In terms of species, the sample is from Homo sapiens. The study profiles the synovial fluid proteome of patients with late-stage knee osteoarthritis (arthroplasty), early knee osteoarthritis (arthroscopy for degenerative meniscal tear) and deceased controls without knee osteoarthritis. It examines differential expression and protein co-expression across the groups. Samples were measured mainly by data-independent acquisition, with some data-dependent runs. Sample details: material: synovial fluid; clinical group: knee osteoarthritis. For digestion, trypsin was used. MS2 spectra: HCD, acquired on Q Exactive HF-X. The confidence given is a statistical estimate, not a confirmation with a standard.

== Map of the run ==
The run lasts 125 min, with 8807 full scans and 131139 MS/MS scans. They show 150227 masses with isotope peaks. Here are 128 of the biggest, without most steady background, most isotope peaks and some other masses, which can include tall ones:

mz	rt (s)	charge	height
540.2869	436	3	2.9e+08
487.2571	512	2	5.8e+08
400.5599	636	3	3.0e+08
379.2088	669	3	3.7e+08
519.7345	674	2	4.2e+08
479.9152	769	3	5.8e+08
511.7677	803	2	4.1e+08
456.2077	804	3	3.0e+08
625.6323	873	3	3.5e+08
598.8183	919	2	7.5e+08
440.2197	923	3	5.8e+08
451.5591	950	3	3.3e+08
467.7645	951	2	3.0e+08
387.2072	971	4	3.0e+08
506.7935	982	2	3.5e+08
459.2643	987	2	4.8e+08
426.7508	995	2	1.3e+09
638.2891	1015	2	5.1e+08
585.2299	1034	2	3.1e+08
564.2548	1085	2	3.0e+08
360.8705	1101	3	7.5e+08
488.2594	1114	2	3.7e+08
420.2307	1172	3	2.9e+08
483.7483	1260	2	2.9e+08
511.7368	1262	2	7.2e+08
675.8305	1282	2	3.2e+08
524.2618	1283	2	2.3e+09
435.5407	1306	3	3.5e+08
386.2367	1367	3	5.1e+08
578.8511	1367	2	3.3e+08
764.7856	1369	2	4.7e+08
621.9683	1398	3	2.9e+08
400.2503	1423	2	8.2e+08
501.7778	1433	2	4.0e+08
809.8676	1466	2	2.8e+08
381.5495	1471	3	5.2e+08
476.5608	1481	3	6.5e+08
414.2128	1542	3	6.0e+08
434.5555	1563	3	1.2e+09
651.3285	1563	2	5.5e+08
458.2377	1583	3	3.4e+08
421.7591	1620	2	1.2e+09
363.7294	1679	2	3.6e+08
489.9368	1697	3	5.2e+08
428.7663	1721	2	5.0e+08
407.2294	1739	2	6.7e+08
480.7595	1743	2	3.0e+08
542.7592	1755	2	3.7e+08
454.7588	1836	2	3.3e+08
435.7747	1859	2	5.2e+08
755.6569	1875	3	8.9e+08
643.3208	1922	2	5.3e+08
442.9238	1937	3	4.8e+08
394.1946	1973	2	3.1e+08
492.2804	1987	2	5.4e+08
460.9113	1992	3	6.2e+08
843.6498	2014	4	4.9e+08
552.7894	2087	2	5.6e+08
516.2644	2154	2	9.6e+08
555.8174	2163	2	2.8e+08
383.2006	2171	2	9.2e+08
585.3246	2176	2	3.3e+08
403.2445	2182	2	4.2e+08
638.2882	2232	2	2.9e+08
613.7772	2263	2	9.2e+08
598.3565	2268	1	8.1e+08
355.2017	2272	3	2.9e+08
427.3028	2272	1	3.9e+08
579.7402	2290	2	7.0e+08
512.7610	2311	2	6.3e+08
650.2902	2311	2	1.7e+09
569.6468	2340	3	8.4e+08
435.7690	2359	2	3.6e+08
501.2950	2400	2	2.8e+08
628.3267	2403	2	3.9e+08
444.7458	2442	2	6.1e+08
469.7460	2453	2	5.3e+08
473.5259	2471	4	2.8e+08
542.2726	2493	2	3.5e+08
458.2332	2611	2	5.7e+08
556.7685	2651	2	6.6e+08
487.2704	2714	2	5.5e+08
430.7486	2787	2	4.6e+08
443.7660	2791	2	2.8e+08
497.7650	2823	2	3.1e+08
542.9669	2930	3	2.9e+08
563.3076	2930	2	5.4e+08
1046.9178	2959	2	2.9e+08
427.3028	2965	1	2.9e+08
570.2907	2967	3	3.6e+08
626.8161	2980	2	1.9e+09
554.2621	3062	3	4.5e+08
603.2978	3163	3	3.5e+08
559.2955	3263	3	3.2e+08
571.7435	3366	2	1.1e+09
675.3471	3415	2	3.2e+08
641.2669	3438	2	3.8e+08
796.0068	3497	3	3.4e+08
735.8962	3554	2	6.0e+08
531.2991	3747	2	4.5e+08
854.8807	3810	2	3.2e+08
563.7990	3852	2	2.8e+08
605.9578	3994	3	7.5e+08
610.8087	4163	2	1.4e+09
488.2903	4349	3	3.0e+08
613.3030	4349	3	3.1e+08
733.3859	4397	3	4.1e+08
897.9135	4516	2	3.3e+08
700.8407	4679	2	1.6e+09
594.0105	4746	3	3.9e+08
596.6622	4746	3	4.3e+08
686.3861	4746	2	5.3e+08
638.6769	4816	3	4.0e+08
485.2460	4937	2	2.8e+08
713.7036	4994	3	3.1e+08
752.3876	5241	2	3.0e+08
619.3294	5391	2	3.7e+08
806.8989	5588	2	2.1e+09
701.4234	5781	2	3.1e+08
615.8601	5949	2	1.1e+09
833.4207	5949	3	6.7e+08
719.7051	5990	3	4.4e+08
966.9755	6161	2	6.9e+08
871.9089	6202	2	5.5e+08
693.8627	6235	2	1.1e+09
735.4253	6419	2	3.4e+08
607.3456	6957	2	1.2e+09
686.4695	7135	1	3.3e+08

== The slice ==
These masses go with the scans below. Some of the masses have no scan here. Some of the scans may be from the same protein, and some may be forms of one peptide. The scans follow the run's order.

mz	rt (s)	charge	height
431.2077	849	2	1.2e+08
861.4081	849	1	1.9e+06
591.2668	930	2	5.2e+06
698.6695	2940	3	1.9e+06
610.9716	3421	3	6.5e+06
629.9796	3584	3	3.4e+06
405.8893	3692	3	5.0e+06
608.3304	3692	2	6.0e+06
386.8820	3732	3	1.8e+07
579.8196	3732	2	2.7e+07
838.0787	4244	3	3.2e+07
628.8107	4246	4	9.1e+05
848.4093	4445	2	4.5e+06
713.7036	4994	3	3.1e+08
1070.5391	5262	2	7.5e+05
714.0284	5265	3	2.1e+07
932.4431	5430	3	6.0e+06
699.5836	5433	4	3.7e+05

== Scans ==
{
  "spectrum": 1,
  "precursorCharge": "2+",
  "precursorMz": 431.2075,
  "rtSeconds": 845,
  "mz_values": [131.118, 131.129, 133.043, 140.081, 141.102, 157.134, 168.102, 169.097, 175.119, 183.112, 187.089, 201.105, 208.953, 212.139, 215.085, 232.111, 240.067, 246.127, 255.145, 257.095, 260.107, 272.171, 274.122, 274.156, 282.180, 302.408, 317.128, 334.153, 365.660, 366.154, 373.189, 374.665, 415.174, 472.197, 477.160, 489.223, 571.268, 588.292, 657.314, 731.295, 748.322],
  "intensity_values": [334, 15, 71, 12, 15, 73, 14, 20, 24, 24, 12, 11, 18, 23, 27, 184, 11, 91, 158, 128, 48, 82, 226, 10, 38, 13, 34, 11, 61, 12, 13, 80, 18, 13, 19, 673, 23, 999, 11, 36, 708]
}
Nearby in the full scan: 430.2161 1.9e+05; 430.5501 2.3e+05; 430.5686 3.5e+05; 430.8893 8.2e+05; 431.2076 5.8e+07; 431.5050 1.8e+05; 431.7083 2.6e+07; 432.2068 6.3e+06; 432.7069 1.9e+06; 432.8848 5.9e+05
Putative IDs:
- IC(+57.02)VGC(+57.02)PR (99%)
Matched peaks: 133.04 (Imm-C(cam)), 175.12 (y(1)), 232.11 (int(C(+57.02)V-CO)), 246.13 (a(2)), 255.15 (y(2)-NH3), 260.11 (int(C(+57.02)V)), 272.17 (y(2)), 274.12 (b(2)), 317.13 (int(C(+57.02)VG)), 366.15 (y(6)-NH3 2+), 373.19 (b(3)), 374.67 (y(6) 2+), 415.17 (y(3)-NH3), 472.20 (y(4)-NH3), 477.16 (int(C(+57.02)VGC(+57.02))), 489.22 (y(4)), 571.27 (y(5)-NH3), 588.29 (y(5)), 731.30 (y(6)-NH3), 748.32 (y(6))

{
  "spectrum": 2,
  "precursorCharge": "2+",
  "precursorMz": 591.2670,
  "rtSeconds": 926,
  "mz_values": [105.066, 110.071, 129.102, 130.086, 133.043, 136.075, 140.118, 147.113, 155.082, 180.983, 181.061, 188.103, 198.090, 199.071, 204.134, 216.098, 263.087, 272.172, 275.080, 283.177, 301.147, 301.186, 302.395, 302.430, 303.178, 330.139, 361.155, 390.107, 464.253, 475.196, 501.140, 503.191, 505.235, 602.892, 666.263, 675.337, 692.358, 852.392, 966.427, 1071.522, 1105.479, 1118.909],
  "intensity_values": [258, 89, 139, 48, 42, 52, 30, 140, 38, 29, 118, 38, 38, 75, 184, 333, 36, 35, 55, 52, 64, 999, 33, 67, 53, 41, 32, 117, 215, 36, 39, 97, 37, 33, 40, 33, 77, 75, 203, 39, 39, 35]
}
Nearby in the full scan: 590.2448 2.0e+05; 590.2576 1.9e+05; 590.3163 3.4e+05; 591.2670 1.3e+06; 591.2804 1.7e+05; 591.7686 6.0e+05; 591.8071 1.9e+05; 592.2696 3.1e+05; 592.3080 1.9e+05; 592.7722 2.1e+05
Putative IDs:
- SQNC(+57.02)DIYPGK (99%)
Matched peaks: 129.10 (y(1)-H2O), 130.09 (y(1)-NH3), 133.04 (Imm-C(cam)), 136.08 (Imm-Y), 147.11 (y(1)), 155.08 (int(PG)), 188.10 (a(2)), 198.09 (b(2)-H2O), 199.07 (b(2)-NH3), 204.13 (y(2)), 216.10 (b(2)), 275.08 (int(NC(+57.02))), 283.18 (y(3)-H2O), 301.19 (y(3)), 330.14 (b(3)), 390.11 (int(NC(+57.02)D)), 464.25 (y(4)), 503.19 (int(NC(+57.02)DI)), 675.34 (y(6)-NH3), 692.36 (y(6)), 852.39 (y(7)), 966.43 (y(8))

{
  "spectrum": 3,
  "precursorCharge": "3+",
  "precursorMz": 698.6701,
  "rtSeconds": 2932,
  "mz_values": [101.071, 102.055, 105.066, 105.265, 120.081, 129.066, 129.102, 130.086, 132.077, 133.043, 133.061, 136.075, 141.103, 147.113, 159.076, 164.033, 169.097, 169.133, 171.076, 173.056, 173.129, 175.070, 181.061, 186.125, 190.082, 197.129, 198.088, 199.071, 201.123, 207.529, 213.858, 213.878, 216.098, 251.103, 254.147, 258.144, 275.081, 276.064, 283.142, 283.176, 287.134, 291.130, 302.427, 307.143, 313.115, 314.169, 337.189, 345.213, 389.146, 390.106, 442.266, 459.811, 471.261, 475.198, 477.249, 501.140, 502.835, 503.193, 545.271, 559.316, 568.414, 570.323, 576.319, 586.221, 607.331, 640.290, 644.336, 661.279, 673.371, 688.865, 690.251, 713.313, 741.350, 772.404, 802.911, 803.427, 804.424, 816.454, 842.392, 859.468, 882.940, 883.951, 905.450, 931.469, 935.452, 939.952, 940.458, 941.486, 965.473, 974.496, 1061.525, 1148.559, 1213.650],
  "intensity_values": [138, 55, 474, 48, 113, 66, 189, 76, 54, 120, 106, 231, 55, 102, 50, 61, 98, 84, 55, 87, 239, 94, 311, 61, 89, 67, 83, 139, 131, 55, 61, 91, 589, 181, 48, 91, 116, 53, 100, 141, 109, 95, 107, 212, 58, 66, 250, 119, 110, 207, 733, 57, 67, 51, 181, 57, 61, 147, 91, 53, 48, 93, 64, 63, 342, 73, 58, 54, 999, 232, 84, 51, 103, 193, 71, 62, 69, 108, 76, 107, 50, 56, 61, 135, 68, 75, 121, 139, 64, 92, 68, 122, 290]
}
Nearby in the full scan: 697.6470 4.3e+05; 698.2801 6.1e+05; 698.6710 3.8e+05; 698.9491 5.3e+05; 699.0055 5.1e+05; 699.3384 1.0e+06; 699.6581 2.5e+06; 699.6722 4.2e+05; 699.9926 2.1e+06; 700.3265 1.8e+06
Compared with scan 2, this peptide measures about 912.47 Da heavier. Recurring here: that scan's b(2) and y(1). Moved by the same mass: that scan's y(3) to 1213.65 (y(11) here).
Putative IDs:
- SQNC(+57.02)DIYPGKDFVQPPTK (99%)
Matched peaks: 101.07 (Imm-Q), 120.08 (Imm-F), 129.10 (y(1)-H2O), 130.09 (y(1)-NH3), 133.04 (Imm-C(cam)), 136.08 (Imm-Y), 147.11 (y(1)), 198.09 (b(2)-H2O), 199.07 (b(2)-NH3), 216.10 (b(2)), 283.18 (int(PGK)), 313.12 (b(3)-NH3), 345.21 (y(3)), 389.15 (int(C(+57.02)DI)), 390.11 (int(NC(+57.02)D)), 442.27 (y(4)), 503.19 (int(NC(+57.02)DI)), 545.27 (int(PGKDF)), 570.32 (y(5)), 607.33 (y(11) 2+), 644.34 (int(PGKDFV)), 688.87 (y(12) 2+), 713.31 (b(12) 2+), 802.91 (y(14) 2+), 816.45 (y(7)), 882.94 (y(15) 2+), 939.95 (y(16) 2+), 940.46 (y(16) 2+ isotope), 1213.65 (y(11))

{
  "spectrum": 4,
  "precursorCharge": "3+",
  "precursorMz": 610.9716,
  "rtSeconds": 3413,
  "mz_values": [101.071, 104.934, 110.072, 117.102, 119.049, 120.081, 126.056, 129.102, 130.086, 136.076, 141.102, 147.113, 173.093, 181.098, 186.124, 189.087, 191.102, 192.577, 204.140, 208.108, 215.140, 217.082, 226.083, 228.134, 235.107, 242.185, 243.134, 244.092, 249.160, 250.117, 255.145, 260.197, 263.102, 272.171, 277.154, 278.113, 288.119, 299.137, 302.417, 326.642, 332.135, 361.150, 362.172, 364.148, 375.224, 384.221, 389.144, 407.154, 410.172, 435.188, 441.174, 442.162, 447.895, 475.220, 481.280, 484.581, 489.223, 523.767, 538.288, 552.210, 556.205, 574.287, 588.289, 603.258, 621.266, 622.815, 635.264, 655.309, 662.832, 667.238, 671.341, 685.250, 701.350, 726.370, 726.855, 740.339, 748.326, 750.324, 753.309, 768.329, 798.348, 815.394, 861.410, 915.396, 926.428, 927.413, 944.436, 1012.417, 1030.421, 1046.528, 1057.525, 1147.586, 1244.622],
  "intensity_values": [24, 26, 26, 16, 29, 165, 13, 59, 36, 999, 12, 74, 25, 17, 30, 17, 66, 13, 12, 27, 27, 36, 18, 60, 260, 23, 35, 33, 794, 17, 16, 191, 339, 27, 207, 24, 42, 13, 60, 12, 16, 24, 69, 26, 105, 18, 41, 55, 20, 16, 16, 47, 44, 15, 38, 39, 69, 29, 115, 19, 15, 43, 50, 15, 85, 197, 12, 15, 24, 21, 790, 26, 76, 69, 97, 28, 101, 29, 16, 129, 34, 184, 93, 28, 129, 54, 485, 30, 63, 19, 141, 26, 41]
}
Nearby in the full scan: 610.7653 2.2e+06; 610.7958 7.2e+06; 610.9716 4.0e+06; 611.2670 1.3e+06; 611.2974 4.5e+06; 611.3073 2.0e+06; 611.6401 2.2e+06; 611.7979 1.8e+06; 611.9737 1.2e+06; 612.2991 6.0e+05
Compared with scan 1, this peptide measures about 969.49 Da heavier. Recurring here: scan 1's y(2), y(4), y(5) and y(6).
Putative IDs:
- DFVQPPTK(+57.02)IC(+57.02)VGC(+57.02)PR (90%)
Matched peaks: 101.07 (Imm-Q), 120.08 (Imm-F), 235.11 (a(2)), 255.15 (y(2)-NH3), 263.10 (b(2)), 272.17 (y(2)), 362.17 (b(3)), 384.22 (int(PTK(+57.02))), 481.28 (int(PPTK(+57.02))), 489.22 (y(4)), 523.77 (y(8) 2+), 574.29 (y(9) 2+), 588.29 (y(5)), 622.82 (y(10) 2+), 662.83 (b(11)-H2O 2+), 671.34 (y(11) 2+), 726.37 (y(12)-H2O 2+), 726.86 (y(12)-NH3 2+), 748.33 (y(6)), 861.41 (y(7)), 1046.53 (y(8)), 1147.59 (y(9)), 1244.62 (y(10))

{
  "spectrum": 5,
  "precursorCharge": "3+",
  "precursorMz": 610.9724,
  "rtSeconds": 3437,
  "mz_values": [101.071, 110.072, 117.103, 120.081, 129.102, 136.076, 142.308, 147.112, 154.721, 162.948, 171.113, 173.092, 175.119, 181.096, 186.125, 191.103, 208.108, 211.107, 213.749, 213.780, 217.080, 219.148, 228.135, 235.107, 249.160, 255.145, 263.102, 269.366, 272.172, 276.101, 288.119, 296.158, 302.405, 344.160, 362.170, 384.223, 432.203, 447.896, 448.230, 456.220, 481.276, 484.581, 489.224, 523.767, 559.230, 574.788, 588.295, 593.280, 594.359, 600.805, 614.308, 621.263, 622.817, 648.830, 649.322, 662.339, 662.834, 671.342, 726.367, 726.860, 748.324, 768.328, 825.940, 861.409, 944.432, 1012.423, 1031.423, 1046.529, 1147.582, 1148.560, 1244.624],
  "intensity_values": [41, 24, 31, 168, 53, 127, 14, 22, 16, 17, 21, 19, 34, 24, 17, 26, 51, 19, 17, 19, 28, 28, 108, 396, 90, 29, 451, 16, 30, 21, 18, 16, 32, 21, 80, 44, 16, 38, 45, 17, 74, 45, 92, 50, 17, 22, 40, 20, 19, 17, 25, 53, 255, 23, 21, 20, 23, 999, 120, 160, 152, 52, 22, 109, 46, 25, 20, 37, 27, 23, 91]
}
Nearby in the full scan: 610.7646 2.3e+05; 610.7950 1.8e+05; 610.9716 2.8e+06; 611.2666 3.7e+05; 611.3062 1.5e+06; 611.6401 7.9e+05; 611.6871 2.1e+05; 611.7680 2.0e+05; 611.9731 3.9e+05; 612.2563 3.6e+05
Same precursor as scan 4 and at about the same time. The peaks in common include scan 4's y(6), y(7), y(8), y(8) 2+, y(9), y(10), y(10) 2+ and y(11) 2+.
Putative IDs:
- DFVQPPTK(+57.02)IC(+57.02)VGC(+57.02)PR (90%)
Matched peaks: 101.07 (Imm-Q), 120.08 (Imm-F), 175.12 (y(1)), 228.14 (int(VQ)), 235.11 (a(2)), 255.15 (y(2)-NH3), 263.10 (b(2)), 272.17 (y(2)), 344.16 (b(3)-H2O), 362.17 (b(3)), 384.22 (int(PTK(+57.02))), 432.20 (y(3)), 481.28 (int(PPTK(+57.02))), 489.22 (y(4)), 523.77 (y(8) 2+), 588.30 (y(5)), 594.36 (int(PPTK(+57.02)I)), 614.31 (y(10)-NH3 2+), 622.82 (y(10) 2+), 662.34 (y(11)-H2O 2+), 662.83 (b(11)-H2O 2+), 671.34 (y(11) 2+), 726.37 (y(12)-H2O 2+), 726.86 (y(12)-NH3 2+), 748.32 (y(6)), 861.41 (y(7)), 1046.53 (y(8)), 1147.58 (y(9)), 1244.62 (y(10))

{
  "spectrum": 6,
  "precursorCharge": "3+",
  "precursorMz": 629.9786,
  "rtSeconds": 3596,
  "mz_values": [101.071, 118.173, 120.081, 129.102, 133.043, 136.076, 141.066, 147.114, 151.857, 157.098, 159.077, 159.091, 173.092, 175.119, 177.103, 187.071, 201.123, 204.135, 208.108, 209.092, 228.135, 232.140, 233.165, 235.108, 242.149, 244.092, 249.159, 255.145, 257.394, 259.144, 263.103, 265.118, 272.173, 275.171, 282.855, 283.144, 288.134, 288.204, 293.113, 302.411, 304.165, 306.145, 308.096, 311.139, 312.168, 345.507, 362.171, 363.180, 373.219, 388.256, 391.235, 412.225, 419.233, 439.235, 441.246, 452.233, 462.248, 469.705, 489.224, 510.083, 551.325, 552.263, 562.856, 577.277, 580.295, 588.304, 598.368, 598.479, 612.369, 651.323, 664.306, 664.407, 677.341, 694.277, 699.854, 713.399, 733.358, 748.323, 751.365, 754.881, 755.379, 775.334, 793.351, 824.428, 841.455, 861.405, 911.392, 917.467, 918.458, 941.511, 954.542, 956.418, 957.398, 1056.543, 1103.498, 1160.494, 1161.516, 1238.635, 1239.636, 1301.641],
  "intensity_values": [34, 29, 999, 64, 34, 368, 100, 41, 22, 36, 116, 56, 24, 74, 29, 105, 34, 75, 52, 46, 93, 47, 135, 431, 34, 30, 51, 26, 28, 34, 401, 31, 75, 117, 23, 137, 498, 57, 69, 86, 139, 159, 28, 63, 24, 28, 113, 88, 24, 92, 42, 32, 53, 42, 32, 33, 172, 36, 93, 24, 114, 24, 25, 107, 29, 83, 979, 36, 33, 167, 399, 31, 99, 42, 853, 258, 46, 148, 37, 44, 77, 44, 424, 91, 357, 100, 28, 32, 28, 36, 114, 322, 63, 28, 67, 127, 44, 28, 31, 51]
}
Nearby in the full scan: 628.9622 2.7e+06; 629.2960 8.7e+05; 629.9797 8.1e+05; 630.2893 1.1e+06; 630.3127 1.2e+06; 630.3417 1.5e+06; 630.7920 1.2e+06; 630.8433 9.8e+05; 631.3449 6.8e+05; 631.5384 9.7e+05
Against scan 5, the neutral mass is about 57.02 Da heavier. The peaks in common include that scan's b(2), b(3), y(1), y(2), y(4), y(6) and y(7). Moved by the same mass, divided by the ion's charge: scan 5's y(8) 2+ to 552.26, y(10) to 1301.64, y(10) 2+ to 651.32, y(11) 2+ to 699.85.
Putative IDs:
- DFVQPPTK(+114.03)IC(+57.02)VGC(+57.02)PR (80%)
- other (20%)
Matched peaks: 101.07 (Imm-Q), 120.08 (Imm-F), 133.04 (Imm-C(cam)), 175.12 (y(1)), 235.11 (a(2)), 255.15 (y(2)-NH3), 263.10 (b(2)), 272.17 (y(2)), 362.17 (b(3)), 489.22 (y(4)), 552.26 (y(8) 2+), 651.32 (y(10) 2+), 699.85 (y(11) 2+), 748.32 (y(6)), 754.88 (y(12)-H2O 2+), 755.38 (y(12)-H2O 2+ isotope), 861.41 (y(7)), 1301.64 (y(10))

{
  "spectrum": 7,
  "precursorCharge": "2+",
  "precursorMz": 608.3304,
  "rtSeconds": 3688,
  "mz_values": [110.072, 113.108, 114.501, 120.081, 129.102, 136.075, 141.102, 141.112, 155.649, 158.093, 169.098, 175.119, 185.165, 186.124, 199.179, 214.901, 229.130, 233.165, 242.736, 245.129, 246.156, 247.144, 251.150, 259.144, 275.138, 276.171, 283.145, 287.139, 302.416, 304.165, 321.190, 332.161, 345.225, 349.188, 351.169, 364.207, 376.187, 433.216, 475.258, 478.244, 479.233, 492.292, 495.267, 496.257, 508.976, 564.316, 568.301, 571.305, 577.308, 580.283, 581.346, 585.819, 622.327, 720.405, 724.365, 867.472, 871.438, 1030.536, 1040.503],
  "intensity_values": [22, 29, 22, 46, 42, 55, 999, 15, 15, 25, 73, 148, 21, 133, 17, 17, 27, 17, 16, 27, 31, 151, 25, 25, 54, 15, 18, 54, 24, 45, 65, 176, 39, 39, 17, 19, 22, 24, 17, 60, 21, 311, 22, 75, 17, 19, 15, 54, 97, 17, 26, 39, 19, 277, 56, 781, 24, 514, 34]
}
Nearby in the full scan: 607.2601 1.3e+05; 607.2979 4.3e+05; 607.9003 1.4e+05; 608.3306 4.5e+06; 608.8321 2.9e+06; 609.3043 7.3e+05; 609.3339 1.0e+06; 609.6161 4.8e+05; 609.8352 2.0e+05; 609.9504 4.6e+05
Putative IDs:
- K(+57.02)YFIDFVAR (80%)
- (+57.02)-KYFIDFVAR (10%)
Positional isomers that this scan does not fully resolve.
Matched peaks, assuming the first: 120.08 (Imm-F), 136.08 (Imm-Y), 158.09 (y(1)-NH3), 175.12 (y(1)), 229.13 (y(2)-NH3), 246.16 (y(2)), 247.14 (int(FV)), 304.17 (y(5) 2+), 321.19 (a(2)), 332.16 (b(2)-NH3), 345.23 (y(3)), 349.19 (b(2)), 376.19 (int(FID)), 475.26 (int(IDFV)), 478.24 (b(3)-H2O), 479.23 (b(3)-NH3), 492.29 (y(4)), 496.26 (b(3)), 720.41 (y(6)), 724.37 (b(5)), 867.47 (y(7)), 871.44 (b(6)), 1030.54 (y(8))

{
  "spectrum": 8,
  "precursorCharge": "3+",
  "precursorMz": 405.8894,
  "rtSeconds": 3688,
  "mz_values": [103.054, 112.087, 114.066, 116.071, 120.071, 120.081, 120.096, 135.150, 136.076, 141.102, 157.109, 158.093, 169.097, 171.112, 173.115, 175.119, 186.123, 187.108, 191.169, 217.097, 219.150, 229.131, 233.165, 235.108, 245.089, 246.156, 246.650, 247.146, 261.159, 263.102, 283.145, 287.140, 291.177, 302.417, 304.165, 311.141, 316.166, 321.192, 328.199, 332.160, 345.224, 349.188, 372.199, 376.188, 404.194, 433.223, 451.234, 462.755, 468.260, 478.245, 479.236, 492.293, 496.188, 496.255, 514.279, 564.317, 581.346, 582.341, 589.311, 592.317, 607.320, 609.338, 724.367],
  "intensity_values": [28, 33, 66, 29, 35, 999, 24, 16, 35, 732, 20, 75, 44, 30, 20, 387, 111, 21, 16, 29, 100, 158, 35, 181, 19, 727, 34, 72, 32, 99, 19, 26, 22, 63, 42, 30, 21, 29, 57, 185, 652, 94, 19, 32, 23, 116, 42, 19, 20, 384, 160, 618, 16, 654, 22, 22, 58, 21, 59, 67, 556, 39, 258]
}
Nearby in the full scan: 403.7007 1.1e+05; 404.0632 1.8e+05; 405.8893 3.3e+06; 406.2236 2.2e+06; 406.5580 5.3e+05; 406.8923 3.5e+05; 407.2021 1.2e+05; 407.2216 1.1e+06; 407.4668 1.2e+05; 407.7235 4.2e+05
Putative IDs:
- (+57.02)-KYFIDFVAR (70%)
- K(+57.02)YFIDFVAR (20%)
Positional isomers that this scan does not fully resolve.
Matched peaks, assuming the first: 112.09 (Imm-R-NH3), 120.08 (Imm-F), 136.08 (Imm-Y), 157.11 (y(1)-H2O), 158.09 (y(1)-NH3), 171.11 (int(VA)), 173.12 (y(3) 2+), 175.12 (y(1)), 186.12 (b(1)), 219.15 (int(FV-CO)), 229.13 (y(2)-NH3), 233.17 (int(FI-CO)), 235.11 (int(DF-CO)), 246.16 (y(2)), 246.65 (y(4) 2+), 247.15 (int(FV)), 261.16 (int(FI)), 263.10 (int(DF)), 283.15 (int(YF-CO)), 304.17 (y(5) 2+), 311.14 (int(YF)), 321.19 (a(2)), 328.20 (y(3)-NH3), 332.16 (b(2)-NH3), 345.22 (y(3)), 349.19 (b(2)), 376.19 (int(FID)), 468.26 (a(3)), 478.25 (b(3)-H2O), 492.29 (y(4)), 496.26 (b(3)), 581.35 (a(4)), 589.31 (y(5)-H2O), 592.32 (b(4)-NH3), 607.32 (y(5)), 609.34 (b(4)), 724.37 (b(5))

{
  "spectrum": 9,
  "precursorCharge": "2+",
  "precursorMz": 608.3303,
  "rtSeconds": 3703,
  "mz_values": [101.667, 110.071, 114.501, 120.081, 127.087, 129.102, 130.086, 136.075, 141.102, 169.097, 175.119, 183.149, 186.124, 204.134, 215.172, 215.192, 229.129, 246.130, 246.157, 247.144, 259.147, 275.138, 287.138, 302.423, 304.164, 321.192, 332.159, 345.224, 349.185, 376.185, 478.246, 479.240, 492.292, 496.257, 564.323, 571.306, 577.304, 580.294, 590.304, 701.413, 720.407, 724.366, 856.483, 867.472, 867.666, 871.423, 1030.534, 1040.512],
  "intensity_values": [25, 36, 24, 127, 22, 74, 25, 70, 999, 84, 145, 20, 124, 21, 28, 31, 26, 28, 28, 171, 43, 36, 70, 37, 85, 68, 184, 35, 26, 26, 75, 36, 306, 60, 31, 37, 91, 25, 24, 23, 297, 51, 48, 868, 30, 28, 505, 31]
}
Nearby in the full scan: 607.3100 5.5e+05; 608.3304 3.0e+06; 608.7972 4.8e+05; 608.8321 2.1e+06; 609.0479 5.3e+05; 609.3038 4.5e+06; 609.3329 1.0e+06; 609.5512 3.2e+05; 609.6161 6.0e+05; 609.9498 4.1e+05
Putative IDs:
- K(+57.02)YFIDFVAR (80%)
- (+57.02)-KYFIDFVAR (10%)
Positional isomers that this scan does not fully resolve.
Matched peaks, assuming the first: 120.08 (Imm-F), 136.08 (Imm-Y), 175.12 (y(1)), 229.13 (y(2)-NH3), 246.16 (y(2)), 247.14 (int(FV)), 304.16 (y(5) 2+), 321.19 (a(2)), 332.16 (b(2)-NH3), 345.22 (y(3)), 349.19 (b(2)), 376.19 (int(FID)), 478.25 (b(3)-H2O), 492.29 (y(4)), 496.26 (b(3)), 720.41 (y(6)), 724.37 (b(5)), 867.47 (y(7)), 871.42 (b(6)), 1030.53 (y(8))

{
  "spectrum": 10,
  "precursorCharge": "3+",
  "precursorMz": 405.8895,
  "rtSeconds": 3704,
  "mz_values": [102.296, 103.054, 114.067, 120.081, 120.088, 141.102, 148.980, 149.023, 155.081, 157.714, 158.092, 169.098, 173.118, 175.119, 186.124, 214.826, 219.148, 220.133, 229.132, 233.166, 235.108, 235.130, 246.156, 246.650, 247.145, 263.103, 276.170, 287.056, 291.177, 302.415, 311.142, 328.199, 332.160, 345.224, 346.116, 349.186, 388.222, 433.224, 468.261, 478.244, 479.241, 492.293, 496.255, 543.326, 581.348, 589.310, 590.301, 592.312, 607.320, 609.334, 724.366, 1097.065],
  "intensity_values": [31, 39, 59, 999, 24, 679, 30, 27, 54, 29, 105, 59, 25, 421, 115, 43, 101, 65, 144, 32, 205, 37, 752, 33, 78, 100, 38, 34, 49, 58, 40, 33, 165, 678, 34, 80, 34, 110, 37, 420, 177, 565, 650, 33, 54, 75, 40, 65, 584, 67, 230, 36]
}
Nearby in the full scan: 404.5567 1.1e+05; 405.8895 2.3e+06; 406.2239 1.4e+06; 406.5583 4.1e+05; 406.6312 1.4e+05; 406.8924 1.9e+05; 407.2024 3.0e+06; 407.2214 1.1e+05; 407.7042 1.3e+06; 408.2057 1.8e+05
Putative IDs:
- (+57.02)-KYFIDFVAR (70%)
- K(+57.02)YFIDFVAR (20%)
Positional isomers that this scan does not fully resolve.
Matched peaks, assuming the first: 120.08 (Imm-F), 158.09 (y(1)-NH3), 173.12 (y(3) 2+), 175.12 (y(1)), 186.12 (b(1)), 219.15 (int(FV-CO)), 229.13 (y(2)-NH3), 235.11 (int(DF-CO)), 246.16 (y(2)), 246.65 (y(4) 2+), 247.15 (int(FV)), 263.10 (int(DF)), 311.14 (int(YF)), 328.20 (y(3)-NH3), 332.16 (b(2)-NH3), 345.22 (y(3)), 349.19 (b(2)), 468.26 (a(3)), 478.24 (b(3)-H2O), 492.29 (y(4)), 496.26 (b(3)), 581.35 (a(4)), 589.31 (y(5)-H2O), 592.31 (b(4)-NH3), 607.32 (y(5)), 609.33 (b(4)), 724.37 (b(5))

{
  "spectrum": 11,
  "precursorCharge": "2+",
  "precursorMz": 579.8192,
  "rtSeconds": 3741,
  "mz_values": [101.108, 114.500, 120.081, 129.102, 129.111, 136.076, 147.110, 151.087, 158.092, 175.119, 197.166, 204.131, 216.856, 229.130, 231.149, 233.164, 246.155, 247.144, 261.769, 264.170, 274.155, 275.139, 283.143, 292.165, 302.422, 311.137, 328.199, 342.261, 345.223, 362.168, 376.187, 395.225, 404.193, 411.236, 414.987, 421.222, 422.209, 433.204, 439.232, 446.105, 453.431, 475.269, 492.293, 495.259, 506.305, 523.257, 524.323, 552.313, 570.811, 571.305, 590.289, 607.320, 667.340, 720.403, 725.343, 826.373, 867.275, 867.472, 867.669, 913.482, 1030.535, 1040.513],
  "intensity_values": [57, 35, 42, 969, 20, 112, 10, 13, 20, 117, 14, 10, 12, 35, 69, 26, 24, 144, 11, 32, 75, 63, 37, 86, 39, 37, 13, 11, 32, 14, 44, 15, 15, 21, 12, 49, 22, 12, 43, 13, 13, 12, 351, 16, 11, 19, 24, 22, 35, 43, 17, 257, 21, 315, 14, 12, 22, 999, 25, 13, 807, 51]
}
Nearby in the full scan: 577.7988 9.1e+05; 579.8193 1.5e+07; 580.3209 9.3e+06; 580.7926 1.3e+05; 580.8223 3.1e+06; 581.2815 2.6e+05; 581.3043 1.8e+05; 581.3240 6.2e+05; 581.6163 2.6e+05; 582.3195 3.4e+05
Putative IDs:
- KYFIDFVAR (99%)
Matched peaks: 101.11 (a(1)), 120.08 (Imm-F), 136.08 (Imm-Y), 158.09 (y(1)-NH3), 175.12 (y(1)), 229.13 (y(2)-NH3), 246.16 (y(2)), 247.14 (int(FV)), 264.17 (a(2)), 274.16 (b(2)-H2O), 275.14 (b(2)-NH3), 283.14 (int(YF-CO)), 292.17 (b(2)), 311.14 (int(YF)), 328.20 (y(3)-NH3), 345.22 (y(3)), 376.19 (int(FID)), 411.24 (a(3)), 421.22 (b(3)-H2O), 422.21 (b(3)-NH3), 439.23 (b(3)), 475.27 (y(4)-NH3), 492.29 (y(4)), 523.26 (int(FIDF)), 524.32 (a(4)), 552.31 (b(4)), 570.81 (prec-H2O 2+), 571.31 (prec-NH3 2+), 590.29 (y(5)-NH3), 607.32 (y(5)), 667.34 (b(5)), 720.40 (y(6)), 867.47 (y(7)), 913.48 (b(7)), 1030.54 (y(8))

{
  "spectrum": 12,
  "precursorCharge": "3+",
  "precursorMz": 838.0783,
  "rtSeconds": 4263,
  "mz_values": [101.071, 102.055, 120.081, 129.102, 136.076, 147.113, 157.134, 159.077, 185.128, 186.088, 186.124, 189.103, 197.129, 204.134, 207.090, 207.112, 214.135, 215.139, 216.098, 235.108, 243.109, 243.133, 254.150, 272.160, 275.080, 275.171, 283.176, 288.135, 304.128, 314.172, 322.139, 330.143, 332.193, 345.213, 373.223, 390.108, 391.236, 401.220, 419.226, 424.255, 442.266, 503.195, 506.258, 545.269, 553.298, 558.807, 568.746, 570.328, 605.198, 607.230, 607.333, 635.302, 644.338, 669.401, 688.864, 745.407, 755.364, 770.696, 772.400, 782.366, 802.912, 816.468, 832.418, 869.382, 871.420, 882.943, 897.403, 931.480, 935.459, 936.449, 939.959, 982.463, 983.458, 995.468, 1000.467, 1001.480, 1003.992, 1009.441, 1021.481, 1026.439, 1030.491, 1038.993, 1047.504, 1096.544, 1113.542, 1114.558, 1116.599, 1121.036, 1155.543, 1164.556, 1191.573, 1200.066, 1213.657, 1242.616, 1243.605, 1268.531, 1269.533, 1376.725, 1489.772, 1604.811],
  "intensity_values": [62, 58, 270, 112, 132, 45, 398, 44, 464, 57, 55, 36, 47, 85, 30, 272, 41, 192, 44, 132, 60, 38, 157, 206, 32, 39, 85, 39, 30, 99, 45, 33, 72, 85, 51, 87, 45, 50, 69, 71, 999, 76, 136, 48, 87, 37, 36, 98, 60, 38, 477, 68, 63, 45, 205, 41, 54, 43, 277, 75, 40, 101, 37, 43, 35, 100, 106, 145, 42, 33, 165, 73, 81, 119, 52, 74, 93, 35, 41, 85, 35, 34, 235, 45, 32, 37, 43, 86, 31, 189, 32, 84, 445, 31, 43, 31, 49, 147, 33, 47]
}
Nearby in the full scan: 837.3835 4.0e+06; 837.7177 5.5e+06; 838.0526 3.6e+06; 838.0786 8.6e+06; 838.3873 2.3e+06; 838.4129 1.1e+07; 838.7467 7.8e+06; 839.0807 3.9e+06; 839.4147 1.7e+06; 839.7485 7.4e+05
Compared with scan 3, this peptide measures about 418.22 Da heavier. Recurring here: that scan's y(5), y(7), y(11), y(11) 2+, y(12) 2+, y(14) 2+, y(15) 2+ and y(16) 2+.
Putative IDs:
- IASFSQNC(+57.02)DIYPGKDFVQPPTK (99%)
Matched peaks: 101.07 (Imm-Q), 120.08 (Imm-F), 129.10 (y(1)-H2O), 136.08 (Imm-Y), 147.11 (y(1)), 157.13 (a(2)), 159.08 (int(AS)), 185.13 (b(2)), 186.12 (int(GK)), 207.11 (int(SF-CO)), 216.10 (int(SQ)), 235.11 (int(SF)), 243.11 (int(QN)), 254.15 (b(3)-H2O), 272.16 (b(3)), 275.08 (int(NC(+57.02))), 283.18 (int(PGK)), 304.13 (int(SFS-H2O)), 322.14 (int(SFS)), 330.14 (int(SQN)), 345.21 (y(3)), 390.11 (int(NC(+57.02)D)), 391.24 (a(4)), 401.22 (b(4)-H2O), 419.23 (b(4)), 424.26 (y(4)-H2O), 442.27 (y(4)), 503.20 (int(NC(+57.02)DI)), 506.26 (b(5)), 545.27 (int(PGKDF)), 553.30 (y(5)-NH3), 558.81 (y(10) 2+), 570.33 (y(5)), 607.33 (y(11) 2+), 644.34 (int(PGKDFV)), 669.40 (y(6)), 688.86 (y(12) 2+), 745.41 (y(13) 2+), 782.37 (b(14)-H2O 2+), 802.91 (y(14) 2+), 816.47 (y(7)), 832.42 (prec-NH3 3+), 882.94 (y(15) 2+), 931.48 (y(8)), 939.96 (y(16) 2+), 995.47 (y(17)-NH3 2+), 1003.99 (y(17) 2+), 1038.99 (y(18)-NH3 2+), 1047.50 (y(18) 2+), 1116.60 (y(10)), 1121.04 (y(19) 2+), 1155.54 (y(20)-H2O 2+), 1164.56 (y(20) 2+), 1191.57 (y(21)-NH3 2+), 1200.07 (y(21) 2+), 1213.66 (y(11)), 1376.73 (y(12)), 1604.81 (y(14))
Looks chimeric with: EIETYHNLLEGGQEDFESSGAGK [z=3] - 204.13 (y(2)), 243.13 (b(2)), 275.17 (y(3)), 332.19 (y(4)), 635.30 (y(7)), 1026.44 (y(10))

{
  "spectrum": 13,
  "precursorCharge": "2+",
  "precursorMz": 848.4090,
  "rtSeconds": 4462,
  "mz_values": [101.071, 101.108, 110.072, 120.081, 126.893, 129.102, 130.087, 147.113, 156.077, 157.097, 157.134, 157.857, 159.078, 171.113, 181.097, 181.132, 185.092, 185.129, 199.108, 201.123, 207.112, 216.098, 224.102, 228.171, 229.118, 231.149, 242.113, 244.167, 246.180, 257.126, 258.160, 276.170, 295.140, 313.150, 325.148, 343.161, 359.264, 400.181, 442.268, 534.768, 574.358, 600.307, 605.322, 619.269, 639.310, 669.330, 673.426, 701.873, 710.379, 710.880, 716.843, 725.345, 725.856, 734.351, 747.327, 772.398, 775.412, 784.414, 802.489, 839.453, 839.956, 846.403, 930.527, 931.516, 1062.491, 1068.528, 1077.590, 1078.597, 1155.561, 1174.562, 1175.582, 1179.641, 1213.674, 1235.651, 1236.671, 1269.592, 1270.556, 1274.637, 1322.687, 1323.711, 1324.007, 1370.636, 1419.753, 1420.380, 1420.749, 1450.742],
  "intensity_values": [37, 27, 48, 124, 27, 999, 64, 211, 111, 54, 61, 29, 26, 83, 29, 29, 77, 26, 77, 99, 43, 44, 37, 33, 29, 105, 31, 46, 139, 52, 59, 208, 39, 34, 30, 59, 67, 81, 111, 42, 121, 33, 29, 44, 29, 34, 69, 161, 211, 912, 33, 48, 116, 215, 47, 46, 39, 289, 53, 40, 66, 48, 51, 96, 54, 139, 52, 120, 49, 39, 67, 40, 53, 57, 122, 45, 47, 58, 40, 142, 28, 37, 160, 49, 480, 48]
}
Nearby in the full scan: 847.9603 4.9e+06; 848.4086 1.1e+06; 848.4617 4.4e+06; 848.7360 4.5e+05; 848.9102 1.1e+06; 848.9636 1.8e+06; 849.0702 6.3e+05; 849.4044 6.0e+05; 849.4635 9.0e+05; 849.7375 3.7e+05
Putative IDs:
- DIPTNSPELEETLTH (90%)
Matched peaks: 110.07 (Imm-H), 156.08 (y(1)), 201.12 (a(2)), 229.12 (b(2)), 257.13 (y(2)), 534.77 (y(9) 2+), 600.31 (y(5)), 725.35 (b(7)), 734.35 (y(13) 2+), 1068.53 (y(9)), 1155.56 (y(10)), 1269.59 (y(11)), 1370.64 (y(12))

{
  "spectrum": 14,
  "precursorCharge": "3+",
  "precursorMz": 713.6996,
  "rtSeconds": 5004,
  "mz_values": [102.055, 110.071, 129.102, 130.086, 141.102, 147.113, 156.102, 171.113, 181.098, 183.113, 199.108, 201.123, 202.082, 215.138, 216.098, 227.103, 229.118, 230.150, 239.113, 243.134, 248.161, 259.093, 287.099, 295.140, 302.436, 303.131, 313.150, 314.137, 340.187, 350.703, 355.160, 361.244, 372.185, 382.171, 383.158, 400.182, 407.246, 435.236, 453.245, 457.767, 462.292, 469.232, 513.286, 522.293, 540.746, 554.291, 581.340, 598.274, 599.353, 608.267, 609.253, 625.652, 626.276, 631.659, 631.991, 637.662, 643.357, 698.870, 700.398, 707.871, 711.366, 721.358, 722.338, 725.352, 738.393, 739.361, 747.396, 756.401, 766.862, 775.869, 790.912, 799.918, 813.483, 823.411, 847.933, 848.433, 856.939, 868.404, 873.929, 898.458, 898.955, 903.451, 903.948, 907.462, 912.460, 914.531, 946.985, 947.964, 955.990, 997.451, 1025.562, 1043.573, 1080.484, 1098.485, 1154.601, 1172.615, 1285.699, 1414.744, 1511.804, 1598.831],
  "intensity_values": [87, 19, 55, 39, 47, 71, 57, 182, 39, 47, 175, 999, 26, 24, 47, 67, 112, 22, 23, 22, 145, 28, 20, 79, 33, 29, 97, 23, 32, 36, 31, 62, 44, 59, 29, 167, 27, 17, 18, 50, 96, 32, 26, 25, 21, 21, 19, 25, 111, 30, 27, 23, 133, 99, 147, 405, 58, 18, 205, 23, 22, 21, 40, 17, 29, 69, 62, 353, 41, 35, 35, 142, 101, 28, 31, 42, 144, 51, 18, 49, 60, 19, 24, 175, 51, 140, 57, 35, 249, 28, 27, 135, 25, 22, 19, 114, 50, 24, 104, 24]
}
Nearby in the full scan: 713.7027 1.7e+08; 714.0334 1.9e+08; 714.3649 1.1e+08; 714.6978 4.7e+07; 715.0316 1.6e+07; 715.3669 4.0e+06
Compared with scan 13, this peptide measures about 443.27 Da heavier. Recurring here: that scan's b(2) and b(7). Shifted by that mass, divided by the ion's charge: that scan's y(1) to 599.35 (y(5) here), y(2) to 700.40 (y(6) here), y(5) to 1043.57 (y(9) here), y(9) to 1511.80 (y(13) here), y(9) 2+ to 756.40 (y(13) 2+ here).
Putative IDs:
- DIPTNSPELEETLTHTITK (99%)
Matched peaks: 102.06 (Imm-E), 110.07 (Imm-H), 129.10 (y(1)-H2O), 130.09 (y(1)-NH3), 147.11 (y(1)), 171.11 (int(PT-CO)), 181.10 (int(PT-H2O)), 199.11 (int(PT)), 201.12 (a(2)), 202.08 (int(NS)), 215.14 (int(TL)), 216.10 (int(TN)), 227.10 (int(PE)), 229.12 (b(2)), 230.15 (y(2)-H2O), 239.11 (int(TH)), 243.13 (int(EL)), 248.16 (y(2)), 259.09 (int(EE)), 295.14 (int(PTN-H2O)), 303.13 (int(TNS)), 313.15 (int(PTN)), 314.14 (int(SPE)), 340.19 (int(PEL)), 350.70 (y(6) 2+), 361.24 (y(3)), 400.18 (int(PTNS)), 407.25 (y(7) 2+), 453.25 (int(TLTH)), 457.77 (y(8) 2+), 462.29 (y(4)), 469.23 (int(PELE)), 513.29 (y(9)-H2O 2+), 522.29 (y(9) 2+), 581.34 (y(5)-H2O), 598.27 (int(PELEE)), 599.35 (y(5)), 626.28 (int(PTNSPE)), 637.66 (y(17) 3+), 643.36 (y(11) 2+), 698.87 (y(12)-H2O 2+), 700.40 (y(6)), 707.87 (y(12) 2+), 725.35 (b(7)), 747.40 (y(13)-H2O 2+), 756.40 (y(13) 2+), 790.91 (y(14)-H2O 2+), 799.92 (y(14) 2+), 813.48 (y(7)), 847.93 (y(15)-H2O 2+), 848.43 (y(15)-NH3 2+), 856.94 (y(15) 2+), 898.46 (y(16)-H2O 2+), 898.96 (y(16)-NH3 2+), 907.46 (y(16) 2+), 914.53 (y(8)), 946.99 (y(17)-H2O 2+), 955.99 (y(17) 2+), 1025.56 (y(9)-H2O), 1043.57 (y(9)), 1154.60 (y(10)-H2O), 1172.62 (y(10)), 1285.70 (y(11)), 1414.74 (y(12)), 1511.80 (y(13)), 1598.83 (y(14))

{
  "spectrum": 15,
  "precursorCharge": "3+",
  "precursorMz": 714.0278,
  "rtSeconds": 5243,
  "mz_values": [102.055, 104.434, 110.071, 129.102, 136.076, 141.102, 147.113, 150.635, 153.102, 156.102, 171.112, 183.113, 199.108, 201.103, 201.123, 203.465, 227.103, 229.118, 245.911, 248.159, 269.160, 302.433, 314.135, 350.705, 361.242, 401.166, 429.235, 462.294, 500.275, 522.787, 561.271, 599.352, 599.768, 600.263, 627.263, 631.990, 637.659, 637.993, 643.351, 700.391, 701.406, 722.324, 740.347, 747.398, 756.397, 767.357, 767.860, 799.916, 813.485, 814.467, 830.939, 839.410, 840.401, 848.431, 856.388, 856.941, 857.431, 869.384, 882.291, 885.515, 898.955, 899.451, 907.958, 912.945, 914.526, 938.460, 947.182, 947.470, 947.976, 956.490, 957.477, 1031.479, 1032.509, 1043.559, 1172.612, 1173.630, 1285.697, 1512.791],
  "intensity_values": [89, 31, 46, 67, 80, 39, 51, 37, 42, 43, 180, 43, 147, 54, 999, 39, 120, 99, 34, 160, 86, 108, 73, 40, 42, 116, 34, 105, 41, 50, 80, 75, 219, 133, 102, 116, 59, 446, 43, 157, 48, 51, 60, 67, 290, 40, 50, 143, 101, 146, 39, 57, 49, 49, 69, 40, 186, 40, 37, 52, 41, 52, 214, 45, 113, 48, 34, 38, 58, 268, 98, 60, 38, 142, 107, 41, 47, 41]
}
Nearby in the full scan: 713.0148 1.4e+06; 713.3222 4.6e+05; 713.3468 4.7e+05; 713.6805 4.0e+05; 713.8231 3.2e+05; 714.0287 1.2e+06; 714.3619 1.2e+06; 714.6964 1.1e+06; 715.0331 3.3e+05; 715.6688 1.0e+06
Against scan 14, the neutral mass is about 0.98 Da heavier. Recurring here: scan 14's y(7), y(8), y(9), y(10), y(11), y(11) 2+, y(13) 2+ and y(14) 2+. Moved by the same mass, divided by the ion's charge: scan 14's y(15) 2+ to 857.43, y(16) 2+ to 907.96, y(17) 2+ to 956.49, y(17) 3+ to 637.99.
Putative IDs:
- DIPTN(+0.98)SPELEETLTHTITK (98%)
Matched peaks: 102.06 (Imm-E), 110.07 (Imm-H), 129.10 (y(1)-H2O), 147.11 (y(1)), 171.11 (int(PT-CO)), 199.11 (int(PT)), 201.12 (a(2)), 227.10 (int(PE)), 229.12 (b(2)), 248.16 (y(2)), 314.14 (int(PTN(+0.98))), 350.71 (y(6) 2+), 361.24 (y(3)), 401.17 (int(PTN(+0.98)S)), 462.29 (y(4)), 599.35 (y(5)), 627.26 (int(PTN(+0.98)SPE)), 637.99 (y(17) 3+), 643.35 (y(11) 2+), 700.39 (y(6)), 747.40 (y(13)-H2O 2+), 756.40 (y(13) 2+), 799.92 (y(14) 2+), 813.49 (y(7)), 848.43 (y(15)-H2O 2+), 857.43 (y(15) 2+), 898.96 (y(16)-H2O 2+), 899.45 (y(16)-NH3 2+), 907.96 (y(16) 2+), 914.53 (y(8)), 938.46 (b(17)-NH3 2+), 947.47 (y(17)-H2O 2+), 947.98 (y(17)-NH3 2+), 956.49 (y(17) 2+), 1043.56 (y(9)), 1172.61 (y(10)), 1285.70 (y(11))

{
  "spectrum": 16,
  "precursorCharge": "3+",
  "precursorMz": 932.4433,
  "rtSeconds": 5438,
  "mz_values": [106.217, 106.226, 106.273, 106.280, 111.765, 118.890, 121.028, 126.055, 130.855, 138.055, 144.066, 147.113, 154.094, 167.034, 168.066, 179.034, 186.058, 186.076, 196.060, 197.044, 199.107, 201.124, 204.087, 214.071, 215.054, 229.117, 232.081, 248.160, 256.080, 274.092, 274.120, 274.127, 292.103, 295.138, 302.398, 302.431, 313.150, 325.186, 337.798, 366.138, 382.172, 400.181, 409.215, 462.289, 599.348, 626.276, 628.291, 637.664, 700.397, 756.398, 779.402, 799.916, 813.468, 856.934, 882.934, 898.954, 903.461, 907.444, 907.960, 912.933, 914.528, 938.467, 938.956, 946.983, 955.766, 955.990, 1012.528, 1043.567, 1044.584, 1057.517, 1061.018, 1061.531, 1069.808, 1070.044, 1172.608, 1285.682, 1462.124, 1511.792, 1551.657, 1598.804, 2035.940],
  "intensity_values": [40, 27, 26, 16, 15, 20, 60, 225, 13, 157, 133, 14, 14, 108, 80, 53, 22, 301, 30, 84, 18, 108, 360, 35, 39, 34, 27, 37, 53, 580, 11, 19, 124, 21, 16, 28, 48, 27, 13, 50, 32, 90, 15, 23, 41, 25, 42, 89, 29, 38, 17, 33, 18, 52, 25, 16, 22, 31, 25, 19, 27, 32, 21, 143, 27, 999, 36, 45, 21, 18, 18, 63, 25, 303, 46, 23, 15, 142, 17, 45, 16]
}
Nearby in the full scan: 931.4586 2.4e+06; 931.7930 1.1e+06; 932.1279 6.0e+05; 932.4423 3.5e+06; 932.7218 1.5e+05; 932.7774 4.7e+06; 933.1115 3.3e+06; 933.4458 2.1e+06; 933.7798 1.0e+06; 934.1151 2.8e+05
Putative IDs:
- DIPTNSPELEETLTHTITK with O-linked sugar of composition HexNAc1Hex1NeuAc1 (+656.228 Da) (unlocalised) (90%)
Matched peaks: 138.06 (ox HexNAc fragment), 144.07 (ox HexNAc fragment), 147.11 (y(1)), 168.07 (ox HexNAc-2H2O), 186.08 (ox HexNAc-H2O), 199.11 (int(PT)), 201.12 (a(2)), 204.09 (ox HexNAc), 229.12 (b(2)), 248.16 (y(2)), 274.09 (ox NeuAc-H2O), 292.10 (ox NeuAc), 295.14 (int(PTN-H2O)), 313.15 (int(PTN)), 366.14 (ox HexHexNAc), 400.18 (int(PTNS)), 462.29 (y(4)), 599.35 (y(5)), 626.28 (int(PTNSPE)), 628.29 (b(6)), 700.40 (y(6)), 756.40 (y(13) 2+), 799.92 (y(14) 2+), 856.93 (y(15) 2+), 898.95 (y(16)-NH3 2+), 914.53 (y(8)), 946.98 (y(17)-H2O 2+), 955.99 (y(17) 2+), 1012.53 (y(18) 2+), 1043.57 (y(9)), 1070.04 (Y0 2+), 1172.61 (y(10)), 1285.68 (y(11)), 1511.79 (y(13)), 1598.80 (y(14))

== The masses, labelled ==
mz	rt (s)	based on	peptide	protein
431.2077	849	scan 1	IC(+57.02)VGC(+57.02)PR	KNG1
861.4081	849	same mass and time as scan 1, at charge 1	IC(+57.02)VGC(+57.02)PR	KNG1
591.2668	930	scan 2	SQNC(+57.02)DIYPGK	KNG1
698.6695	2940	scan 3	SQNC(+57.02)DIYPGKDFVQPPTK	KNG1
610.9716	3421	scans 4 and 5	DFVQPPTK(+57.02)IC(+57.02)VGC(+57.02)PR	KNG1
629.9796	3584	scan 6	DFVQPPTK(+114.03)IC(+57.02)VGC(+57.02)PR (uncertain)	KNG1, if the peptide is right
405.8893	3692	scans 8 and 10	(+57.02)-KYFIDFVAR (site uncertain)	KNG1
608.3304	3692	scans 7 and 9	K(+57.02)YFIDFVAR (site uncertain)	KNG1
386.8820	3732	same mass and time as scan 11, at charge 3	KYFIDFVAR	KNG1
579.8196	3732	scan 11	KYFIDFVAR	KNG1
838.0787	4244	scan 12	IASFSQNC(+57.02)DIYPGKDFVQPPTK	KNG1
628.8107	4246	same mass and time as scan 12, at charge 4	IASFSQNC(+57.02)DIYPGKDFVQPPTK	KNG1
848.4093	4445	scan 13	DIPTNSPELEETLTH	KNG1
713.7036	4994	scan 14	DIPTNSPELEETLTHTITK	KNG1
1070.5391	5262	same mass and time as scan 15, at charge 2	DIPTN(+0.98)SPELEETLTHTITK	KNG1
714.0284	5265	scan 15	DIPTN(+0.98)SPELEETLTHTITK	KNG1
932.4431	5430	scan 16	DIPTNSPELEETLTHTITK and O-linked sugar of composition HexNAc1Hex1NeuAc1 (+656.228 Da), position not fixed by the fragments	KNG1
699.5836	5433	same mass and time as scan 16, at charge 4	DIPTNSPELEETLTHTITK plus O-linked sugar of composition HexNAc1Hex1NeuAc1 (+656.228 Da), site not determined	KNG1

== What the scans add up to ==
- Scans 1, 2, 3, 4, 5, 7, 8, 9, 10, 11, 12, 13, 14, 15 and 16: 8 peptides of Kininogen-1 (KNG1, P01042). These scans cover residues 241-288 and 316-324 of its 644 residues. Scan 6 may belong here too.